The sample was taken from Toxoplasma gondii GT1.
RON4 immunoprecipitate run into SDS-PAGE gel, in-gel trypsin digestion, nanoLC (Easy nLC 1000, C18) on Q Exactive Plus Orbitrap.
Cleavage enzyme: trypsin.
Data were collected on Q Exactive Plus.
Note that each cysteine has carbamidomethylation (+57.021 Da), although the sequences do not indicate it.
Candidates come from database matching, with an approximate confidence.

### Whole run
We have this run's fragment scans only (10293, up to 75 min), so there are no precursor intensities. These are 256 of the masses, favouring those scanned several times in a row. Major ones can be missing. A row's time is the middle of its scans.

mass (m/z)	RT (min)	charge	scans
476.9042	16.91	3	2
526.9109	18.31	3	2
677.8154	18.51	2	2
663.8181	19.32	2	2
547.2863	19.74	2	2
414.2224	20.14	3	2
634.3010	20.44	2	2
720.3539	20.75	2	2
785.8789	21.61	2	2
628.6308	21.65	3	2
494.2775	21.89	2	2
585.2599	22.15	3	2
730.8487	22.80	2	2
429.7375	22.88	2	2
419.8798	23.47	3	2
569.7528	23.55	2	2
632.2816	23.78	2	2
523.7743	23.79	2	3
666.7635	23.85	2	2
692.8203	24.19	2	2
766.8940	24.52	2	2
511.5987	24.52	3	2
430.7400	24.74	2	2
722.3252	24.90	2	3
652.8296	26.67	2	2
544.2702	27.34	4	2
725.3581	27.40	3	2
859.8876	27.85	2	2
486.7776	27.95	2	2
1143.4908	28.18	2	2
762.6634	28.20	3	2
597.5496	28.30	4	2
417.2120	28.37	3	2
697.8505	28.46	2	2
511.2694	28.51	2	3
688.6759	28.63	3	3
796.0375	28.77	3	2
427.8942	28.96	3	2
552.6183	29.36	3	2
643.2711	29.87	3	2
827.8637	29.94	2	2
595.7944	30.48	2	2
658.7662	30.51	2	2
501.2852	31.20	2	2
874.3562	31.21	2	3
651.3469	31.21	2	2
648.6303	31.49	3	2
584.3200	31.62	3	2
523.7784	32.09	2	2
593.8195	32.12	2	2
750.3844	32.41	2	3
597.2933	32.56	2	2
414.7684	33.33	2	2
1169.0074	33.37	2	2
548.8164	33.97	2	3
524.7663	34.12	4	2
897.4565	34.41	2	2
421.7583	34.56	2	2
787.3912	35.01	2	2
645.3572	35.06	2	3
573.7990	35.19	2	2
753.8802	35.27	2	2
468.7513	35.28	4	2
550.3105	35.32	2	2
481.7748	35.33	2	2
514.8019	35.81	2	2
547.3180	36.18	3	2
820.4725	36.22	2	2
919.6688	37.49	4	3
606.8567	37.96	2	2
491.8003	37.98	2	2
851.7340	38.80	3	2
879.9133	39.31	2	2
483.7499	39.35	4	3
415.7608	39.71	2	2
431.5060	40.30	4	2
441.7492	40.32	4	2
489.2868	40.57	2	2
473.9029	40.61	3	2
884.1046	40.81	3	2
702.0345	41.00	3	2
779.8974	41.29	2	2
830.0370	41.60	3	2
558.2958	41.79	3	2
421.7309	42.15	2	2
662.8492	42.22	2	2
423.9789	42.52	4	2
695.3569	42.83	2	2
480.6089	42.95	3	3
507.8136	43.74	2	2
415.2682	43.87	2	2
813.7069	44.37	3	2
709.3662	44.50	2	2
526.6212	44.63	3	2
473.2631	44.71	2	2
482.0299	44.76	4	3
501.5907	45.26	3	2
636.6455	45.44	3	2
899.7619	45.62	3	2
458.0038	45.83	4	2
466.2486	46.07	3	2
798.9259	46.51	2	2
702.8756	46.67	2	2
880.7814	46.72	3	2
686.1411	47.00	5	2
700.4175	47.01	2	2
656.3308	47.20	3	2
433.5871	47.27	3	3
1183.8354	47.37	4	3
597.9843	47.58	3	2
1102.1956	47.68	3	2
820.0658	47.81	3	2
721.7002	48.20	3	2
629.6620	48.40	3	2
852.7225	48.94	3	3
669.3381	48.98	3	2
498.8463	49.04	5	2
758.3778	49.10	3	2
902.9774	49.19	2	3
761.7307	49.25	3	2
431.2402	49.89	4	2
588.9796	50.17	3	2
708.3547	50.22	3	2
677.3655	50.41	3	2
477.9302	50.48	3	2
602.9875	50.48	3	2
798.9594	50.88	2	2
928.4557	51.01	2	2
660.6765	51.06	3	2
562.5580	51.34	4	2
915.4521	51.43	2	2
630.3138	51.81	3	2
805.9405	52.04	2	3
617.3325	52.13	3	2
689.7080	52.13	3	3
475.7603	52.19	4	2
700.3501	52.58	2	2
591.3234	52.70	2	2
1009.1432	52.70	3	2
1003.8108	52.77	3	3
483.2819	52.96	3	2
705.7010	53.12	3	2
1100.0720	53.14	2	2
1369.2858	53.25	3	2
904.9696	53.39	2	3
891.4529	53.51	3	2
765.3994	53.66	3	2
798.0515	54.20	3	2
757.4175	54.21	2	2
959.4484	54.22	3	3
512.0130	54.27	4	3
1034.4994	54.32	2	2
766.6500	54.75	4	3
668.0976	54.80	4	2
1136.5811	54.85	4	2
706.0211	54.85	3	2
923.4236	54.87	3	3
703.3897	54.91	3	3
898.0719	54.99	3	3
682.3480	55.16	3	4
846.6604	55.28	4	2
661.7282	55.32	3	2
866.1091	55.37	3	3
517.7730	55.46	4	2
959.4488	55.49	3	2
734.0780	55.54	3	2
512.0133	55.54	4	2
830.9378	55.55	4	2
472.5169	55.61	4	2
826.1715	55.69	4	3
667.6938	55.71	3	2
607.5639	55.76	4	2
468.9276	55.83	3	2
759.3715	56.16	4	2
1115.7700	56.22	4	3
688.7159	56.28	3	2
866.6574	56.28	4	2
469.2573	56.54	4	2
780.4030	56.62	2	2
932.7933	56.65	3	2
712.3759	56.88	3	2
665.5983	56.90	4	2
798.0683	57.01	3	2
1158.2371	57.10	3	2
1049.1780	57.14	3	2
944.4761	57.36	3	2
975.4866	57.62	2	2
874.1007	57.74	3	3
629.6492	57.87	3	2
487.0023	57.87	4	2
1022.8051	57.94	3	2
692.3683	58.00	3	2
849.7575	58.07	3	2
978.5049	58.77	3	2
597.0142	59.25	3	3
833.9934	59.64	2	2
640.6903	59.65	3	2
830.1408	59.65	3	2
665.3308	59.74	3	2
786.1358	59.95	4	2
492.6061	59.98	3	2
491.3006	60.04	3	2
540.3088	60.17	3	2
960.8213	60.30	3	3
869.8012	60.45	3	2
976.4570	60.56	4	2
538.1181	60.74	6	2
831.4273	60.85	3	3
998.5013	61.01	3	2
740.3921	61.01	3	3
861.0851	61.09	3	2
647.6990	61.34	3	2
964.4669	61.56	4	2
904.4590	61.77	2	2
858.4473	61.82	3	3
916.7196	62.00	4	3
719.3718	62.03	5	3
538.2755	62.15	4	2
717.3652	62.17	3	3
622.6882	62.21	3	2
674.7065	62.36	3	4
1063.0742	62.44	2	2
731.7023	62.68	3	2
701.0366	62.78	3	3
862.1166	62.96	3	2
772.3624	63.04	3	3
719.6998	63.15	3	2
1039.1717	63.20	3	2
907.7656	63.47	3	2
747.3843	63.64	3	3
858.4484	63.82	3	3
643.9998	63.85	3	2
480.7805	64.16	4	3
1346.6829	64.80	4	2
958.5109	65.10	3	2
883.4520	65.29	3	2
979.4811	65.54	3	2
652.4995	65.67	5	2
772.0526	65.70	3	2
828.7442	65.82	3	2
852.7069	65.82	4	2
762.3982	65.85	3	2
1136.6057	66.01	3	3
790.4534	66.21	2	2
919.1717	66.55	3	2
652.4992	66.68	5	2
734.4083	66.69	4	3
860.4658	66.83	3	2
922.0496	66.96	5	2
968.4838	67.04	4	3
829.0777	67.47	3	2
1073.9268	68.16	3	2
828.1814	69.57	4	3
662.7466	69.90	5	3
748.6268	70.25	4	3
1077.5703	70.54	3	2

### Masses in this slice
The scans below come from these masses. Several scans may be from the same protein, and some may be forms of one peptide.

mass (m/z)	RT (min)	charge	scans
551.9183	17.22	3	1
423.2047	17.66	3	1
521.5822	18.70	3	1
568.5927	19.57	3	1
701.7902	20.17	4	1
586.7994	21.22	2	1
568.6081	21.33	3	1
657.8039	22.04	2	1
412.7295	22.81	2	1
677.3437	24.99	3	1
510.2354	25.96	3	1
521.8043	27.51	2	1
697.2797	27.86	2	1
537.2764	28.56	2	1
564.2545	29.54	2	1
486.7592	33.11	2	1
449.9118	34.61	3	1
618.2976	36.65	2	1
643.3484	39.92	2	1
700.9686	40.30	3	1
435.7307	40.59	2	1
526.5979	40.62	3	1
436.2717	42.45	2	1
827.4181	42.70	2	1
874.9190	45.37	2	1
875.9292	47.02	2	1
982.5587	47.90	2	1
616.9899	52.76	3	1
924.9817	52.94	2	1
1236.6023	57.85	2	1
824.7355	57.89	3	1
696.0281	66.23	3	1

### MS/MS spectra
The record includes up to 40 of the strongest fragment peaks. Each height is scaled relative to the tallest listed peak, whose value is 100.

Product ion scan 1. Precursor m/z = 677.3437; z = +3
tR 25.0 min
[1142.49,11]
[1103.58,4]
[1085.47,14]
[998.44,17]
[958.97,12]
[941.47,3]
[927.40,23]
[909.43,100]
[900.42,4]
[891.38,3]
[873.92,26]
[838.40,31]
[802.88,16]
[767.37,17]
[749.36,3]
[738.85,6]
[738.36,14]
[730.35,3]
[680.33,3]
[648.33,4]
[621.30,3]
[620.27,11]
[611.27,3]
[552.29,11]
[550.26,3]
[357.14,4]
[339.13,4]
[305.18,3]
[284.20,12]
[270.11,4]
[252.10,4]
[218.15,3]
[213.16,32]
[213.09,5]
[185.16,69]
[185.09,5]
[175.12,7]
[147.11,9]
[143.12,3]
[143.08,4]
Peaks accounted for: {"y_1 +K": 147.11, "y_2 +A": 218.15, "y_3 +S": 305.18, "y_6 +SQQ": 648.33, "y_10": 1103.58, "y_10^2": 552.29, "y_13^2 +QED": 738.36, "y_14^2 +E": 802.88, "y_15^2 +A": 838.40, "y_16^2 +A": 873.92, "y_17^2 +A": 909.43, "y_18^2 +V": 958.97, "b_2 +LV": 213.16, "b_3 +A": 284.20, "y_17-H2O^2": 900.42, "a_2": 185.16, "int AA": 143.08}
Best hit: LVAAAEQEDARVESQQSAK [near certain]
From: Pantoate-beta-alanine ligase (TGGT1_265870B, S7VW35)
Apparently also in the isolation window: DPGSACSGYGVER (2+), giving y_1 175.12, b_2 213.09, b_3 270.11, b_4 357.14, y_6 680.33, y_8 927.40, y_9 998.44, y_11 1142.49

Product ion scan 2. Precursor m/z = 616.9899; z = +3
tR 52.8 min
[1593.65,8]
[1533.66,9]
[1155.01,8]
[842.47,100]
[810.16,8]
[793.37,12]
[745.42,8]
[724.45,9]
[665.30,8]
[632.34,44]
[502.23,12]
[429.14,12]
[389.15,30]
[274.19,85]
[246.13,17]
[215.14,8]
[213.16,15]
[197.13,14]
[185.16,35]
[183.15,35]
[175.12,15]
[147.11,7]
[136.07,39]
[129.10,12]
Peaks accounted for: {"y_1 +R": 175.12, "y_2 +V": 274.19, "y_6": 632.34, "y_7 +I": 745.42, "y_8 +P": 842.47, "b_3 +CLD": 389.15, "b_4 +L": 502.23, "b_5 +Y": 665.30, "b_6 +Q": 793.37, "a_2": 246.13, "int LT-H2O": 197.13, "int LT": 215.14, "immonium Y": 136.07}
Best hit: CLDLYQLTPISGVDVR [near certain]
From: L-lactate dehydrogenase (TGGT1_318430, S7UKG5)

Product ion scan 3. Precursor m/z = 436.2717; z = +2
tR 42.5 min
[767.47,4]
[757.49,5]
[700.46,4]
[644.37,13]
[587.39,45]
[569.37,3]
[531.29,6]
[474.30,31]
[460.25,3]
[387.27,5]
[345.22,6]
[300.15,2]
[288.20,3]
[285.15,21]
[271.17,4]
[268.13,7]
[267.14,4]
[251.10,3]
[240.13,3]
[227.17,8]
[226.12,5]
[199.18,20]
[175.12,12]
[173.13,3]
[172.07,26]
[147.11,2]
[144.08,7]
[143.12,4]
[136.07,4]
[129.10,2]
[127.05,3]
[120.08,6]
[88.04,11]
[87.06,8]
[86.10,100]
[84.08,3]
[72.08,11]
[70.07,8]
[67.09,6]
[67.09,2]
Peaks accounted for: {"y_1 +R": 175.12, "y_2 +L": 288.20, "y_3 +V": 387.27, "y_4 +S": 474.30, "y_5 +L": 587.39, "y_6 +L": 700.46, "y_7 +G": 757.49, "b_2 +NG": 172.07, "b_3 +L": 285.15, "y_2-NH3": 271.17, "y_5-H2O": 569.37, "b_3-H2O": 267.14, "b_3-NH3": 268.13, "a_1": 87.06, "a_2": 144.08, "int LL-CO": 199.18, "int LL": 227.17, "immonium V": 72.08, "immonium L/I": 86.10}
Best hit: NGLLSVLR [near certain]
From: Serine/threonine-protein phosphatase (TGGT1_311310, A0A125YWN7)

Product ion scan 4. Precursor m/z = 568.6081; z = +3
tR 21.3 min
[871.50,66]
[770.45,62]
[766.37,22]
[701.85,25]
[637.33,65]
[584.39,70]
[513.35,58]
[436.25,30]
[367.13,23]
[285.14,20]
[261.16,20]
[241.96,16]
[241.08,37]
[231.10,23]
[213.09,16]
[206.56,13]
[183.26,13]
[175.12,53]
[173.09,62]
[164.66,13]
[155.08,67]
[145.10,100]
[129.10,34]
Peaks accounted for: {"y_1 +R": 175.12, "y_4 +PLK": 513.35, "y_5 +A": 584.39, "y_7 +GE": 770.45, "y_8 +T": 871.50, "y_8^2": 436.25, "y_12^2": 637.33, "y_13^2 +E": 701.85, "y_14^2 +E": 766.37, "b_2 +AT": 173.09, "b_2-H2O": 155.08, "a_2": 145.10, "int TE-H2O": 213.09, "int TE": 231.10}
Best hit: ATEEGSEETGEAPLKR [near certain]
From: WD domain, G-beta repeat-containing protein (TGGT1_243540, S7VMQ4)

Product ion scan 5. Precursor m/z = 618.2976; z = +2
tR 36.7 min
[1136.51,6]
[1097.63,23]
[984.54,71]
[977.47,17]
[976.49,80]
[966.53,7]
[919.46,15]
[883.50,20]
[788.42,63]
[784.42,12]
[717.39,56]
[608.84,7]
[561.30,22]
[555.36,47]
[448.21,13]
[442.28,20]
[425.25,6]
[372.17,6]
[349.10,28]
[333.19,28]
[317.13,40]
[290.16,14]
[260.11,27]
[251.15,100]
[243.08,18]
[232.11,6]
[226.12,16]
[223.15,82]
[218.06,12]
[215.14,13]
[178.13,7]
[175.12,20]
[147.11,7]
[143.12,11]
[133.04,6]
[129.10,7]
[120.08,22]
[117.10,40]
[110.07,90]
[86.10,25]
Peaks accounted for: {"y_1 +R": 175.12, "y_3 +SA": 333.19, "y_4 +D": 448.21, "y_5 +L": 561.30, "y_7 +GV": 717.39, "y_8 +A": 788.42, "y_9 +M": 919.46, "y_10 +G": 976.49, "y_11 +C": 1136.51, "b_2 +VC": 260.11, "b_3 +G": 317.13, "a_2": 232.11, "int CGM": 349.10, "immonium L/I": 86.10, "immonium C(cam)": 133.04}
Best hit: VCGMAGVLDSAR [near certain]
From: L-lactate dehydrogenase (TGGT1_318430, S7UKG5)
Apparently also in the isolation window: HLTVNDLPLGR (2+), giving b_2 251.15, y_4 442.28, y_5 555.36, y_9 984.54, y_10 1097.63

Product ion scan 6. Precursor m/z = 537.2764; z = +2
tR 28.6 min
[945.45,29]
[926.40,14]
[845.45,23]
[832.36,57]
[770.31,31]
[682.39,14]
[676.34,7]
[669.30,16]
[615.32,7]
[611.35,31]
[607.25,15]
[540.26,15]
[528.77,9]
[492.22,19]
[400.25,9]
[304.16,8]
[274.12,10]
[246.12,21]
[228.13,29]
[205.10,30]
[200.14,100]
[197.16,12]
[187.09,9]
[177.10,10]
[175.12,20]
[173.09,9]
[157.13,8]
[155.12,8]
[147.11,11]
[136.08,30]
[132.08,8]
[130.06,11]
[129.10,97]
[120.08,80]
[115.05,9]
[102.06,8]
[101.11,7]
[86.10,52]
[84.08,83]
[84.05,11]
Peaks accounted for: {"y_1 +R": 175.12, "y_4 +AYM": 540.26, "y_5 +E": 669.30, "y_6 +Y": 832.36, "y_7 +L": 945.45, "a_1": 101.11, "immonium E-H2O": 84.05, "immonium K-NH3": 84.08, "immonium L/I": 86.10, "immonium E": 102.06, "immonium Y": 136.08}
Best hit: KLYEAYMR [near certain]
From: Dense granule protein DG32 (TGGT1_297880, A0A125YME3)

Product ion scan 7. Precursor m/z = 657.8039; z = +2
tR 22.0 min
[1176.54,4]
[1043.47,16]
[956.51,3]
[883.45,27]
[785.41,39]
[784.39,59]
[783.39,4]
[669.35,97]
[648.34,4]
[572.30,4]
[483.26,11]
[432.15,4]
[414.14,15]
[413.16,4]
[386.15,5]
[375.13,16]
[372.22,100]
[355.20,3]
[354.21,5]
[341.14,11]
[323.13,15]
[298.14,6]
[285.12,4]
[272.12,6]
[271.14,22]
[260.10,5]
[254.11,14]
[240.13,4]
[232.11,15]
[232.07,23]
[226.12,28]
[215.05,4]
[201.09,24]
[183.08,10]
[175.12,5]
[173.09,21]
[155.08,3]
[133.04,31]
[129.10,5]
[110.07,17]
Peaks accounted for: {"y_3 +PQK": 372.22, "y_5 +AE": 572.30, "y_6 +P": 669.35, "y_7 +D": 784.39, "y_8 +V": 883.45, "y_9 +C": 1043.47, "b_2 +EA": 201.09, "b_3 +A": 272.12, "b_4 +C": 432.15, "y_1-H2O": 129.10, "y_3-H2O": 354.21, "y_3-NH3": 355.20, "y_4-H2O": 483.26, "b_2-H2O": 183.08, "b_3-H2O": 254.11, "b_4-H2O": 414.14, "a_2": 173.09, "int PQ": 226.12, "int AC": 232.07, "int CV-CO": 232.11, "int CV": 260.10, "int PAE": 298.14, "int CVD": 375.13, "int DPAE": 413.16, "immonium C(cam)": 133.04}
Best hit: EAACVDPAEPQK [near certain]
From: hydroxyacylglutathione hydrolase (TGGT1_281630, S7UVM0)

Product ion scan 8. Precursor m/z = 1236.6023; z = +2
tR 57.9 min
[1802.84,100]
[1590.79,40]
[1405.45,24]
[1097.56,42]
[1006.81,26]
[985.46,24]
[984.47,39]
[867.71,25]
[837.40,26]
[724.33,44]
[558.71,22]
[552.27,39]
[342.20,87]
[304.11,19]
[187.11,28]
Peaks accounted for: {"y_4": 552.27, "y_6 +GD": 724.33, "y_7 +L": 837.40, "y_8 +F": 984.47, "y_9 +L": 1097.56, "y_13": 1590.79, "y_15 +PD": 1802.84, "b_3 +LLD": 342.20}
Best hit: LLDVGGDPDTTQYLFLGDYVDR [very likely]
From: Serine/threonine-protein phosphatase (TGGT1_311310, A0A125YWN7)

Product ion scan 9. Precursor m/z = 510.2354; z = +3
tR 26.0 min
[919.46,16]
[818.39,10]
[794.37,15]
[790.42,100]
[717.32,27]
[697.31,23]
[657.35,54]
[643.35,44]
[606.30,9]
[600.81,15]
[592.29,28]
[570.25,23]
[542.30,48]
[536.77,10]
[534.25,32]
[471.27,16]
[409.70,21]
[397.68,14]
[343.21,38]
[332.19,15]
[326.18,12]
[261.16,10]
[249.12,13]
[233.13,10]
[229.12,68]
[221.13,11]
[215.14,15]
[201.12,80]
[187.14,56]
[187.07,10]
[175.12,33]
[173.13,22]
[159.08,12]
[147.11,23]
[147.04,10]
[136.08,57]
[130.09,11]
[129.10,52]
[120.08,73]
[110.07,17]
Peaks accounted for: {"y_1 +K": 147.11, "y_2 +N": 261.16, "y_3 +A": 332.19, "y_5 +SD": 534.25, "y_6 +Y": 697.31, "y_7 +P": 794.37, "y_7^2": 397.68, "y_1-H2O": 129.10, "y_1-NH3": 130.09, "b_6-H2O": 570.25, "b_7-H2O": 717.32, "immonium F": 120.08, "immonium Y": 136.08}
Best hit: ESGKADFPYSDANK [very likely]
From: Putative cytochrome c (TGGT1_219750, A0A125YIF4)

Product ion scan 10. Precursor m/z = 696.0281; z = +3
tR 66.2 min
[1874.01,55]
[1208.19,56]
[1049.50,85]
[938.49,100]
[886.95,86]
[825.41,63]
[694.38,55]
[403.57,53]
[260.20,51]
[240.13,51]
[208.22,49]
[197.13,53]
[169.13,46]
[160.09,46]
Peaks accounted for: {"y_2 +LK": 260.20, "y_6": 694.38, "y_7 +M": 825.41, "y_8 +L": 938.49, "b_12": 1049.50, "int APA": 240.13}
Best hit: TGSAFFAPAAAGVLMAEAYLK [very likely]
From: L-lactate dehydrogenase (TGGT1_318430, S7UKG5)

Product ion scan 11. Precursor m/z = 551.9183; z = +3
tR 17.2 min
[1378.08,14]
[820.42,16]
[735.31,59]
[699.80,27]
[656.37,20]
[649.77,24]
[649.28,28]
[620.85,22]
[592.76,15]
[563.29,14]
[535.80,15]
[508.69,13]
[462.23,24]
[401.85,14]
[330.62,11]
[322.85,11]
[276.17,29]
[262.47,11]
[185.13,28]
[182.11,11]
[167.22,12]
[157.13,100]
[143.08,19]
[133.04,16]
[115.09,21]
Peaks accounted for: {"y_2 +TR": 276.17, "y_4 +GE": 462.23, "y_7 +TKE": 820.42, "y_11^2": 649.28, "y_12^2 +T": 699.80, "y_13^2 +A": 735.31, "b_2 +AL": 185.13, "a_2": 157.13, "immonium C(cam)": 133.04}
Best hit: ALATDCSDTKEGETR [very likely]
From: Methyltransferase domain-containing protein (TGGT1_247590, S7W9T9)

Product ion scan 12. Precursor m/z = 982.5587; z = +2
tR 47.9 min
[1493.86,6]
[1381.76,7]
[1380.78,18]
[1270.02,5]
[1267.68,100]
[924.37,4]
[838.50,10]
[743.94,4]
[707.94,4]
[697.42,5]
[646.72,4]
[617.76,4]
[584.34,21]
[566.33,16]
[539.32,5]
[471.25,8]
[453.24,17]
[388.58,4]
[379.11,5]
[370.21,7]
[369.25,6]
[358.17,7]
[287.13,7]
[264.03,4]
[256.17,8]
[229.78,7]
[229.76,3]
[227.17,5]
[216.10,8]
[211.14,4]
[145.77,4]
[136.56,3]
Peaks accounted for: {"y_8": 838.50, "y_13": 1267.68, "y_14 +L": 1380.78, "y_15 +L": 1493.86, "b_2 +SQ": 216.10, "b_3 +A": 287.13, "b_4 +A": 358.17, "b_5 +L": 471.25, "b_6 +L": 584.34, "b_7 +L": 697.42, "b_5-H2O": 453.24, "b_6-H2O": 566.33, "int LP": 211.14, "int LL": 227.17, "int AAL": 256.17, "int AALL": 369.25}
Best hit: SQAALLLPSASSPSLSPLPK [very likely]
From: WD domain, G-beta repeat-containing protein (TGGT1_243540, S7VMQ4)

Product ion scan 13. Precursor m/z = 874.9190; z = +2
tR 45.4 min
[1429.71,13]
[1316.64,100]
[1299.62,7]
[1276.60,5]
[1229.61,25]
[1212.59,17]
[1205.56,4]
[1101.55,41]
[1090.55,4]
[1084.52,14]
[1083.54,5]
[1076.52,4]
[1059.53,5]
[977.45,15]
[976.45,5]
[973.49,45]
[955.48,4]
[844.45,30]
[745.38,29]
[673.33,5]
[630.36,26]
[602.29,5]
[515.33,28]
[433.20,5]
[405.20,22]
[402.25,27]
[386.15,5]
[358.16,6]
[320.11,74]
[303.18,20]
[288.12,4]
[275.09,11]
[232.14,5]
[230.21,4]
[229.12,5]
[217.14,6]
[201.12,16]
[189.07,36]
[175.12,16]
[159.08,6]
Peaks accounted for: {"y_1 +R": 175.12, "y_2 +Q": 303.18, "y_3 +V": 402.25, "y_4 +I": 515.33, "y_5 +D": 630.36, "y_6 +D": 745.38, "y_7 +V": 844.45, "y_8 +E": 973.49, "y_9 +Q": 1101.55, "y_10 +Q": 1229.61, "y_11 +S": 1316.64, "y_12 +I": 1429.71, "b_2 +MG": 189.07, "b_3 +M": 320.11, "b_4 +I": 433.20, "y_8-H2O": 955.48, "y_9-H2O": 1083.54, "y_9-NH3": 1084.52, "y_10-NH3": 1212.59, "y_11-NH3": 1299.62, "a_4": 405.20, "int IS": 201.12, "int EV": 229.12}
Best hit: MGMISQQEVDDIVQR [near certain]
From: L-lactate dehydrogenase (TGGT1_318430, S7UKG5)

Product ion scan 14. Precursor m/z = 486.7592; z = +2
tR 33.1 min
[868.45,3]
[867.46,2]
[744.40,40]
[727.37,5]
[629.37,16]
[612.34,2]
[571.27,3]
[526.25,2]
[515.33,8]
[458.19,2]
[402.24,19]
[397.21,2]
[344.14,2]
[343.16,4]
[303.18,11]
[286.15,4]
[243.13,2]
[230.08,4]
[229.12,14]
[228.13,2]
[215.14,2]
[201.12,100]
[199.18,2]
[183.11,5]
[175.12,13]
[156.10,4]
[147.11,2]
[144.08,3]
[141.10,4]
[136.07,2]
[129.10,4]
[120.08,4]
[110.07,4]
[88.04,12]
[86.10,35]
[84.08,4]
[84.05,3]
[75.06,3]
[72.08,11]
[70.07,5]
Peaks accounted for: nothing assigned
Best hit: no confident match

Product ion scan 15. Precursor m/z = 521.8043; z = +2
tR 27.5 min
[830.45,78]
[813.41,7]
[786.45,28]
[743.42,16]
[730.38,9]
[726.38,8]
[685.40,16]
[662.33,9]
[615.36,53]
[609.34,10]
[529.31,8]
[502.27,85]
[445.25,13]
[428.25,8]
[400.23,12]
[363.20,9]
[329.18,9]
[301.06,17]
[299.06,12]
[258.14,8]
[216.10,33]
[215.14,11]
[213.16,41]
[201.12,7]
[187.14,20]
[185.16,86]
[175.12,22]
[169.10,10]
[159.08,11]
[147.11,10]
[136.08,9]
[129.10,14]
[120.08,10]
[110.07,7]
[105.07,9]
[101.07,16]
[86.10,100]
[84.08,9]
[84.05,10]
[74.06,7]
Peaks accounted for: {"y_1 +R": 175.12, "y_4 +GVN": 445.25, "y_5 +G": 502.27, "y_6 +I": 615.36, "y_7 +Q": 743.42, "y_8 +S": 830.45, "b_2 +VL": 213.16, "b_4 +SQ": 428.25, "y_7-NH3": 726.38, "a_2": 185.16, "int LS": 201.12, "int SQ": 216.10, "int LSQ": 329.18, "immonium Q-NH3": 84.05, "immonium L/I": 86.10, "immonium Q": 101.07}
Best hit: VLSQIGGVNR [near certain]
From: Serine/threonine-protein phosphatase (TGGT1_311310, A0A125YWN7)
Apparently also in the isolation window: TGVTGVTVGPR (2+), giving b_2 159.08, b_3 258.14, y_5 529.31, y_7 685.40, y_8 786.45

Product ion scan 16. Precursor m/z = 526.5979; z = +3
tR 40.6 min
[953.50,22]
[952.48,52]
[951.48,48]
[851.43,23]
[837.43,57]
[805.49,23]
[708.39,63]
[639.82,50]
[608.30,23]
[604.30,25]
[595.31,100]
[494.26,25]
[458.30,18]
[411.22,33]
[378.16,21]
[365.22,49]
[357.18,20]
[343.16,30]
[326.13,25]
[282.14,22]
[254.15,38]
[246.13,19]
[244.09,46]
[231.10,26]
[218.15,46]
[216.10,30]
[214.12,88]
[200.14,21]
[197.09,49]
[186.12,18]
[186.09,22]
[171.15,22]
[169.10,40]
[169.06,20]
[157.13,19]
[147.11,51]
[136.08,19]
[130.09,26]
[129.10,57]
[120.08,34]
Peaks accounted for: {"y_1 +K": 147.11, "y_2 +A": 218.15, "y_5 +FEN": 608.30, "y_7 +DK": 851.43, "y_10^2 +NEL": 604.30, "y_11^2 +A": 639.82, "y_1-H2O": 129.10, "y_1-NH3": 130.09, "y_2-H2O": 200.14, "b_2-H2O": 169.06, "b_3-H2O": 282.14, "b_9-H2O": 952.48, "int NEL": 357.18, "immonium F": 120.08}
Best hit: EGIANELDKFENAK [very likely]
From: Serine/threonine-protein phosphatase (TGGT1_311310, A0A125YWN7)

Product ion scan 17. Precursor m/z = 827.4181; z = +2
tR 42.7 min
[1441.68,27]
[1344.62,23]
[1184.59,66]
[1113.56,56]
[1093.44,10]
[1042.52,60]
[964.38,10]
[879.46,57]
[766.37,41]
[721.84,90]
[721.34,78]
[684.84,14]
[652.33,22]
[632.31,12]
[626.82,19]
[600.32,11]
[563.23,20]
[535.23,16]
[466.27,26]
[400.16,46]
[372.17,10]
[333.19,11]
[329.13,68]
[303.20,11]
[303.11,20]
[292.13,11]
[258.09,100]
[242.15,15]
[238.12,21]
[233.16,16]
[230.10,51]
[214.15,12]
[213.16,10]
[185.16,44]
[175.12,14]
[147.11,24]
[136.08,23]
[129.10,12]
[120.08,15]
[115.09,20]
Peaks accounted for: {"y_1 +K": 147.11, "y_3 +GV": 303.20, "y_4 +Y": 466.27, "y_6 +GE": 652.33, "y_7 +N": 766.37, "y_8 +L": 879.46, "y_9 +Y": 1042.52, "y_10 +A": 1113.56, "y_11 +A": 1184.59, "y_12 +C": 1344.62, "y_13 +P": 1441.68, "y_13^2": 721.34, "b_2 +VL": 213.16, "y_1-H2O": 129.10, "a_2": 185.16, "int PC-CO": 230.10, "int PC": 258.09, "int CAA": 303.11, "int PCA": 329.13, "int PCAA": 400.16, "int PCAAY": 563.23, "immonium Y": 136.08, "y_13^2 13C": 721.84}
Best hit: VLPCAAYLNGEYGVK [near certain]
From: L-lactate dehydrogenase (TGGT1_318430, S7UKG5)

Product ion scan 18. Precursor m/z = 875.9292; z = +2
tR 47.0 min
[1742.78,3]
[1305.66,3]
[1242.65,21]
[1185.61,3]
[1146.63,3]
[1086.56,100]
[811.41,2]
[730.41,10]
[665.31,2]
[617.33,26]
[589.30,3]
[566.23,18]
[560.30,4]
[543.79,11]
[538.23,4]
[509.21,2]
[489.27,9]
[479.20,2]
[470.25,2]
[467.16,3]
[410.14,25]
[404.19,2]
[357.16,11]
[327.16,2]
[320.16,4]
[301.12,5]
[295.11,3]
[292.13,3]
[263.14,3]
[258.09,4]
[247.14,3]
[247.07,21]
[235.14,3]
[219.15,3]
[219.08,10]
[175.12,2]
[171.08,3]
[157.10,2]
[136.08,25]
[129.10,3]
Peaks accounted for: {"y_5": 489.27, "y_6 +A": 560.30, "y_7 +G": 617.33, "y_8 +I": 730.41, "y_11 +PCV": 1086.56, "y_11^2": 543.79, "y_12 +V": 1185.61, "y_13 +G": 1242.65, "b_2 +DM": 247.07, "b_3 +Y": 410.14, "b_4 +V": 509.21, "b_5 +G": 566.23, "y_1-H2O": 129.10, "a_2": 219.08, "a_5": 538.23, "int VG": 157.10, "int YV-CO": 235.14, "int PC": 258.09, "int YV": 263.14, "int MY": 295.11, "int YVG": 320.16, "int VPC": 357.16, "int PCVI": 470.25, "immonium Y": 136.08}
Best hit: DMYVGVPCVIGAGGVEK [near certain]
From: L-lactate dehydrogenase (TGGT1_318430, S7UKG5)

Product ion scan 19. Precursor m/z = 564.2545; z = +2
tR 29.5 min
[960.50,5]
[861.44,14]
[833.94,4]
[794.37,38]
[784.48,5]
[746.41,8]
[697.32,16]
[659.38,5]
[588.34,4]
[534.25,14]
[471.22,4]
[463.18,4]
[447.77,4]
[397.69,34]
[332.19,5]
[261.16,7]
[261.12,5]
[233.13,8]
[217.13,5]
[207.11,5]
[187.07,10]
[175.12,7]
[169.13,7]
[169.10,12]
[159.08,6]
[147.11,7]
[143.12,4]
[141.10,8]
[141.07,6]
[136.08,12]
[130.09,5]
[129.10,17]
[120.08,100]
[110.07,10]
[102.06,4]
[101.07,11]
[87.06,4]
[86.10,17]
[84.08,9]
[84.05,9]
Relative to scan 9, this peptide measures about 401.19 Da lighter. Shared peaks include that scan's y_1, y_2, y_3, y_5, y_6, y_7 and y_7^2.
Peaks accounted for: {"y_1 +K": 147.11, "y_2 +N": 261.16, "y_3 +A": 332.19, "y_5 +SD": 534.25, "y_6 +Y": 697.32, "y_7 +P": 794.37, "y_7^2": 397.69, "y_8^2 +F": 471.22, "b_2 +AD": 187.07, "y_1-H2O": 129.10, "y_1-NH3": 130.09, "a_2": 159.08, "int PY-CO": 233.13, "int PY": 261.12, "int PYSD": 463.18, "immonium K-NH3": 84.08, "immonium N": 87.06, "immonium F": 120.08, "immonium Y": 136.08}
Best hit: ADFPYSDANK [near certain]
From: Putative cytochrome c (TGGT1_219750, A0A125YIF4)

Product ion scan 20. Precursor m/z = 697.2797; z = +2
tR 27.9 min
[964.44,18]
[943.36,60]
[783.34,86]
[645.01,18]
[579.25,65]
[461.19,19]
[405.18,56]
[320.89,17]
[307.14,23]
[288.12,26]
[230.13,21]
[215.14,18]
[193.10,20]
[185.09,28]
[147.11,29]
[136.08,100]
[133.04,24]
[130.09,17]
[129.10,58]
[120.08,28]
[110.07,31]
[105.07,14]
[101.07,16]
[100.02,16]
Peaks accounted for: {"y_1 +K": 147.11, "y_2 +C": 307.14, "y_5 +GNT": 579.25, "y_7 +GF": 783.34, "b_3 +ETG": 288.12, "y_1-H2O": 129.10, "y_1-NH3": 130.09, "immonium F": 120.08, "immonium C(cam)": 133.04, "immonium Y": 136.08}
Best hit: ETGYCGFGNTCK [very likely]
From: Zinc finger (CCCH type) motif-containing protein (TGGT1_226560, S7W5M6)

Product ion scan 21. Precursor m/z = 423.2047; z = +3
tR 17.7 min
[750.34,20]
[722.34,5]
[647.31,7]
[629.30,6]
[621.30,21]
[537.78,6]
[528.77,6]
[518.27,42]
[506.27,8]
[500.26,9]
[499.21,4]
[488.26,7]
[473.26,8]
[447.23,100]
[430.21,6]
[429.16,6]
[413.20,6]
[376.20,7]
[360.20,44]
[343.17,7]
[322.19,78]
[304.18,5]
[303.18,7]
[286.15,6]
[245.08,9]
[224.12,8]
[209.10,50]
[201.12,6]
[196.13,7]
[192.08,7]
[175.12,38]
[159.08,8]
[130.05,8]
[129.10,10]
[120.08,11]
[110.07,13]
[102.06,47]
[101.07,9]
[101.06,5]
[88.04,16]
Peaks accounted for: {"y_1 +R": 175.12, "y_2 +Q": 303.18, "y_3 +G": 360.20, "y_4 +S": 447.23, "y_4^2": 224.12, "y_5 +A": 518.27, "y_6 +E": 647.31, "b_2 +AH": 209.10, "b_3 +L": 322.19, "b_5 +PS": 506.27, "b_6 +D": 621.30, "b_7 +E": 750.34, "y_2-NH3": 286.15, "y_3-NH3": 343.17, "y_4-NH3": 430.21, "y_5-H2O": 500.26, "y_6-H2O": 629.30, "b_3-H2O": 304.18, "b_5-H2O": 488.26, "a_7": 722.34, "int AS": 159.08, "int DE": 245.08, "int LPSD": 413.20, "int PSDE": 429.16, "immonium D": 88.04, "immonium Q": 101.07, "immonium E": 102.06, "immonium H": 110.07}
Best hit: AHLPSDEASGQR [near certain]
From: Serine/threonine-protein phosphatase (TGGT1_311310, A0A125YWN7)

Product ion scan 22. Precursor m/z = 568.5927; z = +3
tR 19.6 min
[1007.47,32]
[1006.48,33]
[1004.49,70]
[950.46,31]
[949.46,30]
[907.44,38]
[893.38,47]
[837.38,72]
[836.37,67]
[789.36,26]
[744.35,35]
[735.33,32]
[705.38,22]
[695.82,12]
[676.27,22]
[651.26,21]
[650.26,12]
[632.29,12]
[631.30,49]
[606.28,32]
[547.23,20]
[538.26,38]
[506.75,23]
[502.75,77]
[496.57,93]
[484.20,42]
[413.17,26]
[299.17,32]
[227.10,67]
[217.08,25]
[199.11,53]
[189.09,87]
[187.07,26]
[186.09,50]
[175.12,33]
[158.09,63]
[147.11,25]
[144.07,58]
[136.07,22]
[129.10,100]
Peaks accounted for: {"y_1 +K": 147.11, "y_6": 705.38, "y_8 +SD": 907.44, "y_9 +P": 1004.49, "y_9^2": 502.75, "y_10^2 +A": 538.26, "y_12^2 +GE": 631.30, "y_13^2 +E": 695.82, "y_14^2 +P": 744.35, "y_14^3": 496.57, "b_2 +DT": 217.08, "y_1-H2O": 129.10, "y_14-H2O^2": 735.33, "a_2": 189.09, "int PEGE": 413.17, "int PEGEA": 484.20}
Best hit: DTPEGEAPSDSDKVEK [near certain]
From: WD domain, G-beta repeat-containing protein (TGGT1_243540, S7VMQ4)

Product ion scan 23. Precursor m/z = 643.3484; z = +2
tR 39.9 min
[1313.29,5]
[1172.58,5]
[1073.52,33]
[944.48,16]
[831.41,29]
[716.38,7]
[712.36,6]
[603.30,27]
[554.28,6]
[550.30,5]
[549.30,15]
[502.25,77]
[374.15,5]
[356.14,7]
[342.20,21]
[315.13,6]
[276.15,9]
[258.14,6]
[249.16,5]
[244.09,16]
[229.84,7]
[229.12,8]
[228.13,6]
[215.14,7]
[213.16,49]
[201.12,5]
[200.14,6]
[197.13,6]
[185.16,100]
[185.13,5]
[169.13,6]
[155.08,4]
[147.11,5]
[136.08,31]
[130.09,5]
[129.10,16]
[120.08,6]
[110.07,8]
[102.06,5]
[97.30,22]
Peaks accounted for: {"y_1 +K": 147.11, "y_2 +E": 276.15, "y_4 +PE": 502.25, "y_5 +T": 603.30, "y_6 +L": 716.38, "y_7 +D": 831.41, "y_8 +L": 944.48, "b_2 +IV": 213.16, "b_3 +E": 342.20, "y_1-H2O": 129.10, "y_1-NH3": 130.09, "y_2-H2O": 258.14, "a_2": 185.16, "int LT-H2O": 197.13, "int VE-CO": 201.12, "int LT": 215.14, "int VE": 229.12, "int PEE": 356.14, "immonium E": 102.06}
Best hit: IVELDLTPEEK [near certain]
From: L-lactate dehydrogenase (TGGT1_318430, S7UKG5)

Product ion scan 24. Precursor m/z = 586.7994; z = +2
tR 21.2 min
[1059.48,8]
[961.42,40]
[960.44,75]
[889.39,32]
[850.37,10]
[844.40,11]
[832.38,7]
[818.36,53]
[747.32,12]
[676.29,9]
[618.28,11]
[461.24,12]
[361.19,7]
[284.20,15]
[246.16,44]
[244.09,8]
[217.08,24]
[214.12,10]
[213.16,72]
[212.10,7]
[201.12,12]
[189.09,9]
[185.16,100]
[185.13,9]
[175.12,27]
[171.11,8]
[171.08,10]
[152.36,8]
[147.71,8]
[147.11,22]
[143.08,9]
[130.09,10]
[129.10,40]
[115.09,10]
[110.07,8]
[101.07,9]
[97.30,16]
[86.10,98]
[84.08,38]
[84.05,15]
Compared with scan 1, this peptide measures about 857.43 Da lighter. The peaks in common include scan 1's b_2 and b_3. Shifted by that mass: that scan's y_10 to 246.16 (y_2 here).
Peaks accounted for: {"y_1 +R": 175.12, "y_2 +A": 246.16, "y_3 +D": 361.19, "y_5 +QE": 618.28, "y_6 +E": 747.32, "y_7 +A": 818.36, "y_8 +A": 889.39, "y_9 +A": 960.44, "b_2 +LV": 213.16, "b_3 +A": 284.20, "a_2": 185.16, "int AA-CO": 115.09, "int AA": 143.08, "int VA": 171.11, "int AAA": 214.12, "immonium E-H2O": 84.05, "immonium L/I": 86.10, "immonium Q": 101.07}
Best hit: LVAAAEQEDAR [near certain]
From: Pantoate-beta-alanine ligase (TGGT1_265870B, S7VW35)

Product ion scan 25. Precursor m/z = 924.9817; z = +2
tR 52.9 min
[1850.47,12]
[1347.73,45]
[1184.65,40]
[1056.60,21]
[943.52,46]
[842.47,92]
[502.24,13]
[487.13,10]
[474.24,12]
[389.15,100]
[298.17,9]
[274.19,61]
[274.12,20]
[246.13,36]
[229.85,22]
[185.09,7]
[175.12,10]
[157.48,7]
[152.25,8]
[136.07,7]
Same neutral mass as scan 2, at another charge and at about the same time. Shared peaks include that scan's b_3, b_4, y_1, y_2 and y_8.
Peaks accounted for: {"y_1 +R": 175.12, "y_2 +V": 274.19, "y_8": 842.47, "y_9 +T": 943.52, "y_10 +L": 1056.60, "y_11 +Q": 1184.65, "y_12 +Y": 1347.73, "b_2 +CL": 274.12, "b_3 +D": 389.15, "b_4 +L": 502.24, "a_2": 246.13, "int PIS": 298.17, "immonium Y": 136.07}
Best hit: CLDLYQLTPISGVDVR [near certain]
From: L-lactate dehydrogenase (TGGT1_318430, S7UKG5)

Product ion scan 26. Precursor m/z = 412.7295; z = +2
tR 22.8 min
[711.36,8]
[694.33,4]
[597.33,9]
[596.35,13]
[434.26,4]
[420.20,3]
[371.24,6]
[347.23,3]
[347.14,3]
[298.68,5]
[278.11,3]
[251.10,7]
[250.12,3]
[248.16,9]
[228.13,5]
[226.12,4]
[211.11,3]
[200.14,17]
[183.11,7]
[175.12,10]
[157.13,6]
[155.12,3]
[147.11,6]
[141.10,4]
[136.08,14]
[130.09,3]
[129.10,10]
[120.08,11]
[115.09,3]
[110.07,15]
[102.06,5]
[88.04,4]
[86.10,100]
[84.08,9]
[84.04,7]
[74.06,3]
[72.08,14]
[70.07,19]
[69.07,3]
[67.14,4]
Peaks accounted for: {"y_1 +K": 147.11, "y_2 +T": 248.16, "y_3 +V": 347.23, "y_4 +S": 434.26, "y_6 +NY": 711.36, "b_2 +IN": 228.13, "y_1-H2O": 129.10, "y_1-NH3": 130.09, "y_6-NH3": 694.33, "b_2-NH3": 211.11, "a_2": 200.14, "int NY-CO": 250.12, "int YS": 251.10, "int NY": 278.11, "immonium V": 72.08, "immonium T": 74.06, "immonium K-NH3": 84.08, "immonium L/I": 86.10, "immonium Y": 136.08}
Best hit: INYSVTK [near certain]
From: RNA recognition motif-containing protein (TGGT1_309800, A0A125YM04)

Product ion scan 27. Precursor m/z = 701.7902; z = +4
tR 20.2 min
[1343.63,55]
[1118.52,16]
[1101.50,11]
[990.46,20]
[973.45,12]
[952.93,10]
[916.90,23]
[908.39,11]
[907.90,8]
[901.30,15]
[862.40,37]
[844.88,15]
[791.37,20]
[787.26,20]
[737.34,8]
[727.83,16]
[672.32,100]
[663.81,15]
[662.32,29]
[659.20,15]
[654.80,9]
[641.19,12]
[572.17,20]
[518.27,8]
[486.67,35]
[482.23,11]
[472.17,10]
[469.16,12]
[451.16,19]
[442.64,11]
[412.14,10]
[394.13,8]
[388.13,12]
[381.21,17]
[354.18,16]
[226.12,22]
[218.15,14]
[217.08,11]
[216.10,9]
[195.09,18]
Peaks accounted for: {"y_2 +AK": 218.15, "y_3 +Y": 381.21, "y_4 +H": 518.27, "y_6 +GS": 662.32, "y_7 +E": 791.37, "y_8 +A": 862.40, "y_9 +Q": 990.46, "y_10 +Q": 1118.52, "y_12 +PQ": 1343.63, "y_12^2": 672.32, "y_15^2 +SEE": 844.88, "y_17^2 +GS": 916.90, "b_2 +GH": 195.09, "b_4 +GC": 412.14, "b_5 +C": 572.17, "b_6 +S": 659.20, "b_7 +Q": 787.26, "b_7^2": 394.13, "b_8 +N": 901.30, "b_8^2": 451.16, "b_9^2 +A": 486.67, "y_10-NH3": 1101.50, "y_12-NH3^2": 663.81, "y_13-H2O^2": 727.83, "y_17-H2O^2": 907.90, "y_17-NH3^2": 908.39, "b_6-H2O": 641.19, "b_8-NH3^2": 442.64, "int SQ": 216.10, "int SE": 217.08, "int PQ": 226.12, "int PQQ": 354.18, "int PQQQ": 482.23}
Best hit: GHGCCSQNAGSSEEPQQQAEGSHYAK [near certain]
From: Transmembrane protein (TGGT1_258820, S7W7M5)

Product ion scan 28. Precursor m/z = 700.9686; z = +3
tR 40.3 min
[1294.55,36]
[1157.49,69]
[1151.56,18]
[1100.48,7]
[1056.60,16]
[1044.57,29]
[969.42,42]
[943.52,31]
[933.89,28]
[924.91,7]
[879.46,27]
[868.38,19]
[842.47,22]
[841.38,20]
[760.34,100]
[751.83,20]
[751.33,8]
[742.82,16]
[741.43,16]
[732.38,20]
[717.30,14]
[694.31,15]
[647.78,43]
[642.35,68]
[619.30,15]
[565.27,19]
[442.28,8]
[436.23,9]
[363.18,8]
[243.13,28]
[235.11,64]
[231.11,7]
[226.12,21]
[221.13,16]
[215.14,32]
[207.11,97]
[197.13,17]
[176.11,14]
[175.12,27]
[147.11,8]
Peaks accounted for: {"y_1 +R": 175.12, "y_3 +FN": 436.23, "y_4 +E": 565.27, "y_5 +E": 694.31, "y_6 +F": 841.38, "y_7 +Q": 969.42, "y_8 +M": 1100.48, "y_9 +G": 1157.49, "y_10 +H": 1294.55, "y_10^2": 647.78, "y_12^2 +PQ": 760.34, "y_14^2 +TD": 868.38, "y_15^2 +M": 933.89, "b_2 +YA": 235.11, "y_12-H2O^2": 751.33, "y_12-NH3^2": 751.83, "y_15-H2O^2": 924.91, "a_2": 207.11, "int PQ": 226.12, "int PQH": 363.18}
Best hit: YAMTDPQHGMQFEEFNR [near certain]
From: Putative COPI associated protein (TGGT1_260500, A0A125YRK9)

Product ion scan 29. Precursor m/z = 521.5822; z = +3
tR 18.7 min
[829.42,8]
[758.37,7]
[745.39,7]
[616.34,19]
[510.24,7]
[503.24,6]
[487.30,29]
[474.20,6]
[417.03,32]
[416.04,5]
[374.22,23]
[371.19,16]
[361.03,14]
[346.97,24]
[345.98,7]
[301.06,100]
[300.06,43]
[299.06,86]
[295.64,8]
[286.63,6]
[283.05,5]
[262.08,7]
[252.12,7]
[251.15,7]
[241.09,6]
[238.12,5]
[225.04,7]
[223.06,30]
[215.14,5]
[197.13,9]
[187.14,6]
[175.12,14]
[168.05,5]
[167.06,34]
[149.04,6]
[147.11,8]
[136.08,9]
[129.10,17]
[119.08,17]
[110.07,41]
Peaks accounted for: {"y_1 +R": 175.12, "y_3 +AQ": 374.22, "y_4 +L": 487.30, "y_5 +E": 616.34, "y_6 +E": 745.39, "b_2 +HL": 251.15, "b_4 +DH": 503.24, "b_4^2": 252.12, "b_5^2 +S": 295.64, "b_9^2": 474.20, "b_5-H2O^2": 286.63, "immonium H": 110.07}
Best hit: HLDHSGGNEELAQR [near certain]
From: hydroxyacylglutathione hydrolase (TGGT1_281630, S7UVM0)

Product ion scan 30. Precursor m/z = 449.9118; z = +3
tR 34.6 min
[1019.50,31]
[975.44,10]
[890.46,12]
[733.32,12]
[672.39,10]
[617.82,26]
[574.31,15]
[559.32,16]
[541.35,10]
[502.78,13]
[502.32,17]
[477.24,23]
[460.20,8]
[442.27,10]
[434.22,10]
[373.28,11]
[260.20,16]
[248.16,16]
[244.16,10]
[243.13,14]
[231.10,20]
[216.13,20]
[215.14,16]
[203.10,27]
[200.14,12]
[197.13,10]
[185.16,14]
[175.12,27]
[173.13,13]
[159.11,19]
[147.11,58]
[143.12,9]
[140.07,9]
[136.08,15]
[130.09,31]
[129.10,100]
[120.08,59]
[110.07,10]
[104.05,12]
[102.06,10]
Peaks accounted for: {"y_1 +K": 147.11, "y_2 +I": 260.20, "y_3 +L": 373.28, "y_4 +E": 502.32, "y_7 +DCL": 890.46, "y_8 +E": 1019.50, "y_9^2 +K": 574.31, "y_10^2 +S": 617.82, "b_6": 733.32, "b_8 +LE": 975.44, "y_1-H2O": 129.10, "y_1-NH3": 130.09, "a_2": 173.13, "int SKED": 460.20, "immonium E": 102.06}
Best hit: LSKEDCLELIK [near certain]
From: Serine/threonine-protein phosphatase (TGGT1_311310, A0A125YWN7)

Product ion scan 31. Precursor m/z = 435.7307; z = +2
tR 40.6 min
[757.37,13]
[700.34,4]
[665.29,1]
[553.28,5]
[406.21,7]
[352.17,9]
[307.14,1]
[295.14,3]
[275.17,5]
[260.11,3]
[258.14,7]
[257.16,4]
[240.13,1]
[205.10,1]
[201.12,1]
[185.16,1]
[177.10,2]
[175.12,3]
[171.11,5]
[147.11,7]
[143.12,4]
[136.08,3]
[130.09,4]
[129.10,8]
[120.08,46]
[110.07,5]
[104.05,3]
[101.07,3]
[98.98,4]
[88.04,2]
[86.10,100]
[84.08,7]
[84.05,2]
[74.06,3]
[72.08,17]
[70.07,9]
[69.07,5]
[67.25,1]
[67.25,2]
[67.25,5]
Peaks accounted for: {"y_1 +K": 147.11, "y_2 +Q": 275.17, "y_3 +M": 406.21, "y_4 +F": 553.28, "y_5 +F": 700.34, "y_6 +G": 757.37, "b_2 +IG": 171.11, "y_1-H2O": 129.10, "y_1-NH3": 130.09, "y_2-H2O": 257.16, "y_2-NH3": 258.14, "a_2": 143.12, "int GF-CO": 177.10, "int GF": 205.10, "int MQ": 260.11, "int FF": 295.14, "int GFF": 352.17, "immonium Q-NH3": 84.05, "immonium K-NH3": 84.08, "immonium L/I": 86.10, "immonium Q": 101.07, "immonium M": 104.05, "immonium F": 120.08}
Best hit: IGFFMQK [near certain]
From: Transmembrane protein (TGGT1_258820, S7W7M5)

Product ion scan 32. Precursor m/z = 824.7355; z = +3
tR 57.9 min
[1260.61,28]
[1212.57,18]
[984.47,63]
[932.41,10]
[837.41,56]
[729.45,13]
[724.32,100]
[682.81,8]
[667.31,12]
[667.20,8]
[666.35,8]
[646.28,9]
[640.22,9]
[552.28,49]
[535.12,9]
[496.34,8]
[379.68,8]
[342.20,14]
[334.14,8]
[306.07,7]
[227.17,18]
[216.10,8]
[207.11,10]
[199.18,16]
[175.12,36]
The same neutral mass as scan 8, at another charge and at about the same time. Shared peaks include that scan's b_3, y_4, y_6, y_7 and y_8.
Peaks accounted for: {"y_1 +R": 175.12, "y_4 +YVD": 552.28, "y_5 +D": 667.31, "y_6 +G": 724.32, "y_7 +L": 837.41, "y_8 +F": 984.47, "y_10 +YL": 1260.61, "b_2 +LL": 227.17, "b_3 +D": 342.20, "b_12": 1212.57, "a_2": 199.18}
Best hit: LLDVGGDPDTTQYLFLGDYVDR [very likely]
From: Serine/threonine-protein phosphatase (TGGT1_311310, A0A125YWN7)

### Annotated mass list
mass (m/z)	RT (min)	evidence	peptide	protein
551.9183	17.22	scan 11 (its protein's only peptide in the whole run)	ALATDCSDTKEGETR	Methyltransferase domain-containing protein (S7W9T9) (rests on one peptide)
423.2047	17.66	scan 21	AHLPSDEASGQR	Serine/threonine-protein phosphatase (A0A125YWN7)
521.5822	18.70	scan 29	HLDHSGGNEELAQR	hydroxyacylglutathione hydrolase (S7UVM0)
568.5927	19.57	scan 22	DTPEGEAPSDSDKVEK	WD domain, G-beta repeat-containing protein (S7VMQ4)
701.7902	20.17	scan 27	GHGCCSQNAGSSEEPQQQAEGSHYAK	Transmembrane protein (S7W7M5)
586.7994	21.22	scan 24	LVAAAEQEDAR	Pantoate-beta-alanine ligase (S7VW35)
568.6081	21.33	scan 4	ATEEGSEETGEAPLKR	WD domain, G-beta repeat-containing protein (S7VMQ4)
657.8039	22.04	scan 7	EAACVDPAEPQK	hydroxyacylglutathione hydrolase (S7UVM0)
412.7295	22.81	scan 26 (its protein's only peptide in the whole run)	INYSVTK	RNA recognition motif-containing protein (A0A125YM04) (rests on one peptide)
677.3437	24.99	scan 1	LVAAAEQEDARVESQQSAK	Pantoate-beta-alanine ligase (S7VW35)
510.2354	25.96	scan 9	ESGKADFPYSDANK	Putative cytochrome c (A0A125YIF4)
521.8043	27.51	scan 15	VLSQIGGVNR	Serine/threonine-protein phosphatase (A0A125YWN7)
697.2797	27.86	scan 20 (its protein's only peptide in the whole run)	ETGYCGFGNTCK	Zinc finger (CCCH type) motif-containing protein (S7W5M6) (rests on one peptide)
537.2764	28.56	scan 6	KLYEAYMR	Dense granule protein DG32 (A0A125YME3)
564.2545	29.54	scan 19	ADFPYSDANK	Putative cytochrome c (A0A125YIF4)
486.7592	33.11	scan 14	unlabelled	-
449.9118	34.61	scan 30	LSKEDCLELIK	Serine/threonine-protein phosphatase (A0A125YWN7)
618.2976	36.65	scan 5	VCGMAGVLDSAR	L-lactate dehydrogenase (S7UKG5)
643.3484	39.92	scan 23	IVELDLTPEEK	L-lactate dehydrogenase (S7UKG5)
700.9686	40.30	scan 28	YAMTDPQHGMQFEEFNR	Putative COPI associated protein (A0A125YRK9)
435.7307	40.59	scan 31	IGFFMQK	Transmembrane protein (S7W7M5)
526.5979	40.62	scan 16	EGIANELDKFENAK	Serine/threonine-protein phosphatase (A0A125YWN7)
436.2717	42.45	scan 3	NGLLSVLR	Serine/threonine-protein phosphatase (A0A125YWN7)
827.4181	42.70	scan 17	VLPCAAYLNGEYGVK	L-lactate dehydrogenase (S7UKG5)
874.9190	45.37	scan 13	MGMISQQEVDDIVQR	L-lactate dehydrogenase (S7UKG5)
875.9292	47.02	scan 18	DMYVGVPCVIGAGGVEK	L-lactate dehydrogenase (S7UKG5)
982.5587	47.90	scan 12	SQAALLLPSASSPSLSPLPK	WD domain, G-beta repeat-containing protein (S7VMQ4)
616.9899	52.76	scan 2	CLDLYQLTPISGVDVR	L-lactate dehydrogenase (S7UKG5)
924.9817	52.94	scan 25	CLDLYQLTPISGVDVR	L-lactate dehydrogenase (S7UKG5)
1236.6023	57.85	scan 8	LLDVGGDPDTTQYLFLGDYVDR	Serine/threonine-protein phosphatase (A0A125YWN7)
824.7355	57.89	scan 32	LLDVGGDPDTTQYLFLGDYVDR	Serine/threonine-protein phosphatase (A0A125YWN7)
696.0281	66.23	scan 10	TGSAFFAPAAAGVLMAEAYLK	L-lactate dehydrogenase (S7UKG5)

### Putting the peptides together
- Scans 1 and 24: 2 peptides of Pantoate-beta-alanine ligase (TGGT1_265870B, S7VW35). These scans cover residues 48-66 of its 245 residues.
- Scans 2, 5, 10, 13, 17, 18, 23 and 25: 7 peptides of L-lactate dehydrogenase (TGGT1_318430, S7UKG5). These scans cover residues 239-254, 336-347, 395-409, 423-443 and 448-490 of its 511 residues.
- Scans 3, 8, 15, 16, 21, 30 and 32: 6 peptides of Serine/threonine-protein phosphatase (TGGT1_311310, A0A125YWN7). These scans cover residues 53-63, 98-119, 205-214, 272-279, 397-408 and 471-484 of its 501 residues.
- Scans 4, 12 and 22: 3 peptides of WD domain, G-beta repeat-containing protein (TGGT1_243540, S7VMQ4). These scans cover residues 210-229, 285-300 and 388-403 of its 711 residues.
- Scans 7 and 29: 2 peptides of hydroxyacylglutathione hydrolase (TGGT1_281630, S7UVM0). These scans cover residues 215-226 and 247-260 of its 450 residues.
- Scans 9 and 19: 2 peptides of Putative cytochrome c (TGGT1_219750, A0A125YIF4). These scans cover residues 51-64 of its 115 residues.
- Scans 27 and 31: 2 peptides of Transmembrane protein (TGGT1_258820, S7W7M5). These scans cover residues 48-54 and 98-123 of its 129 residues.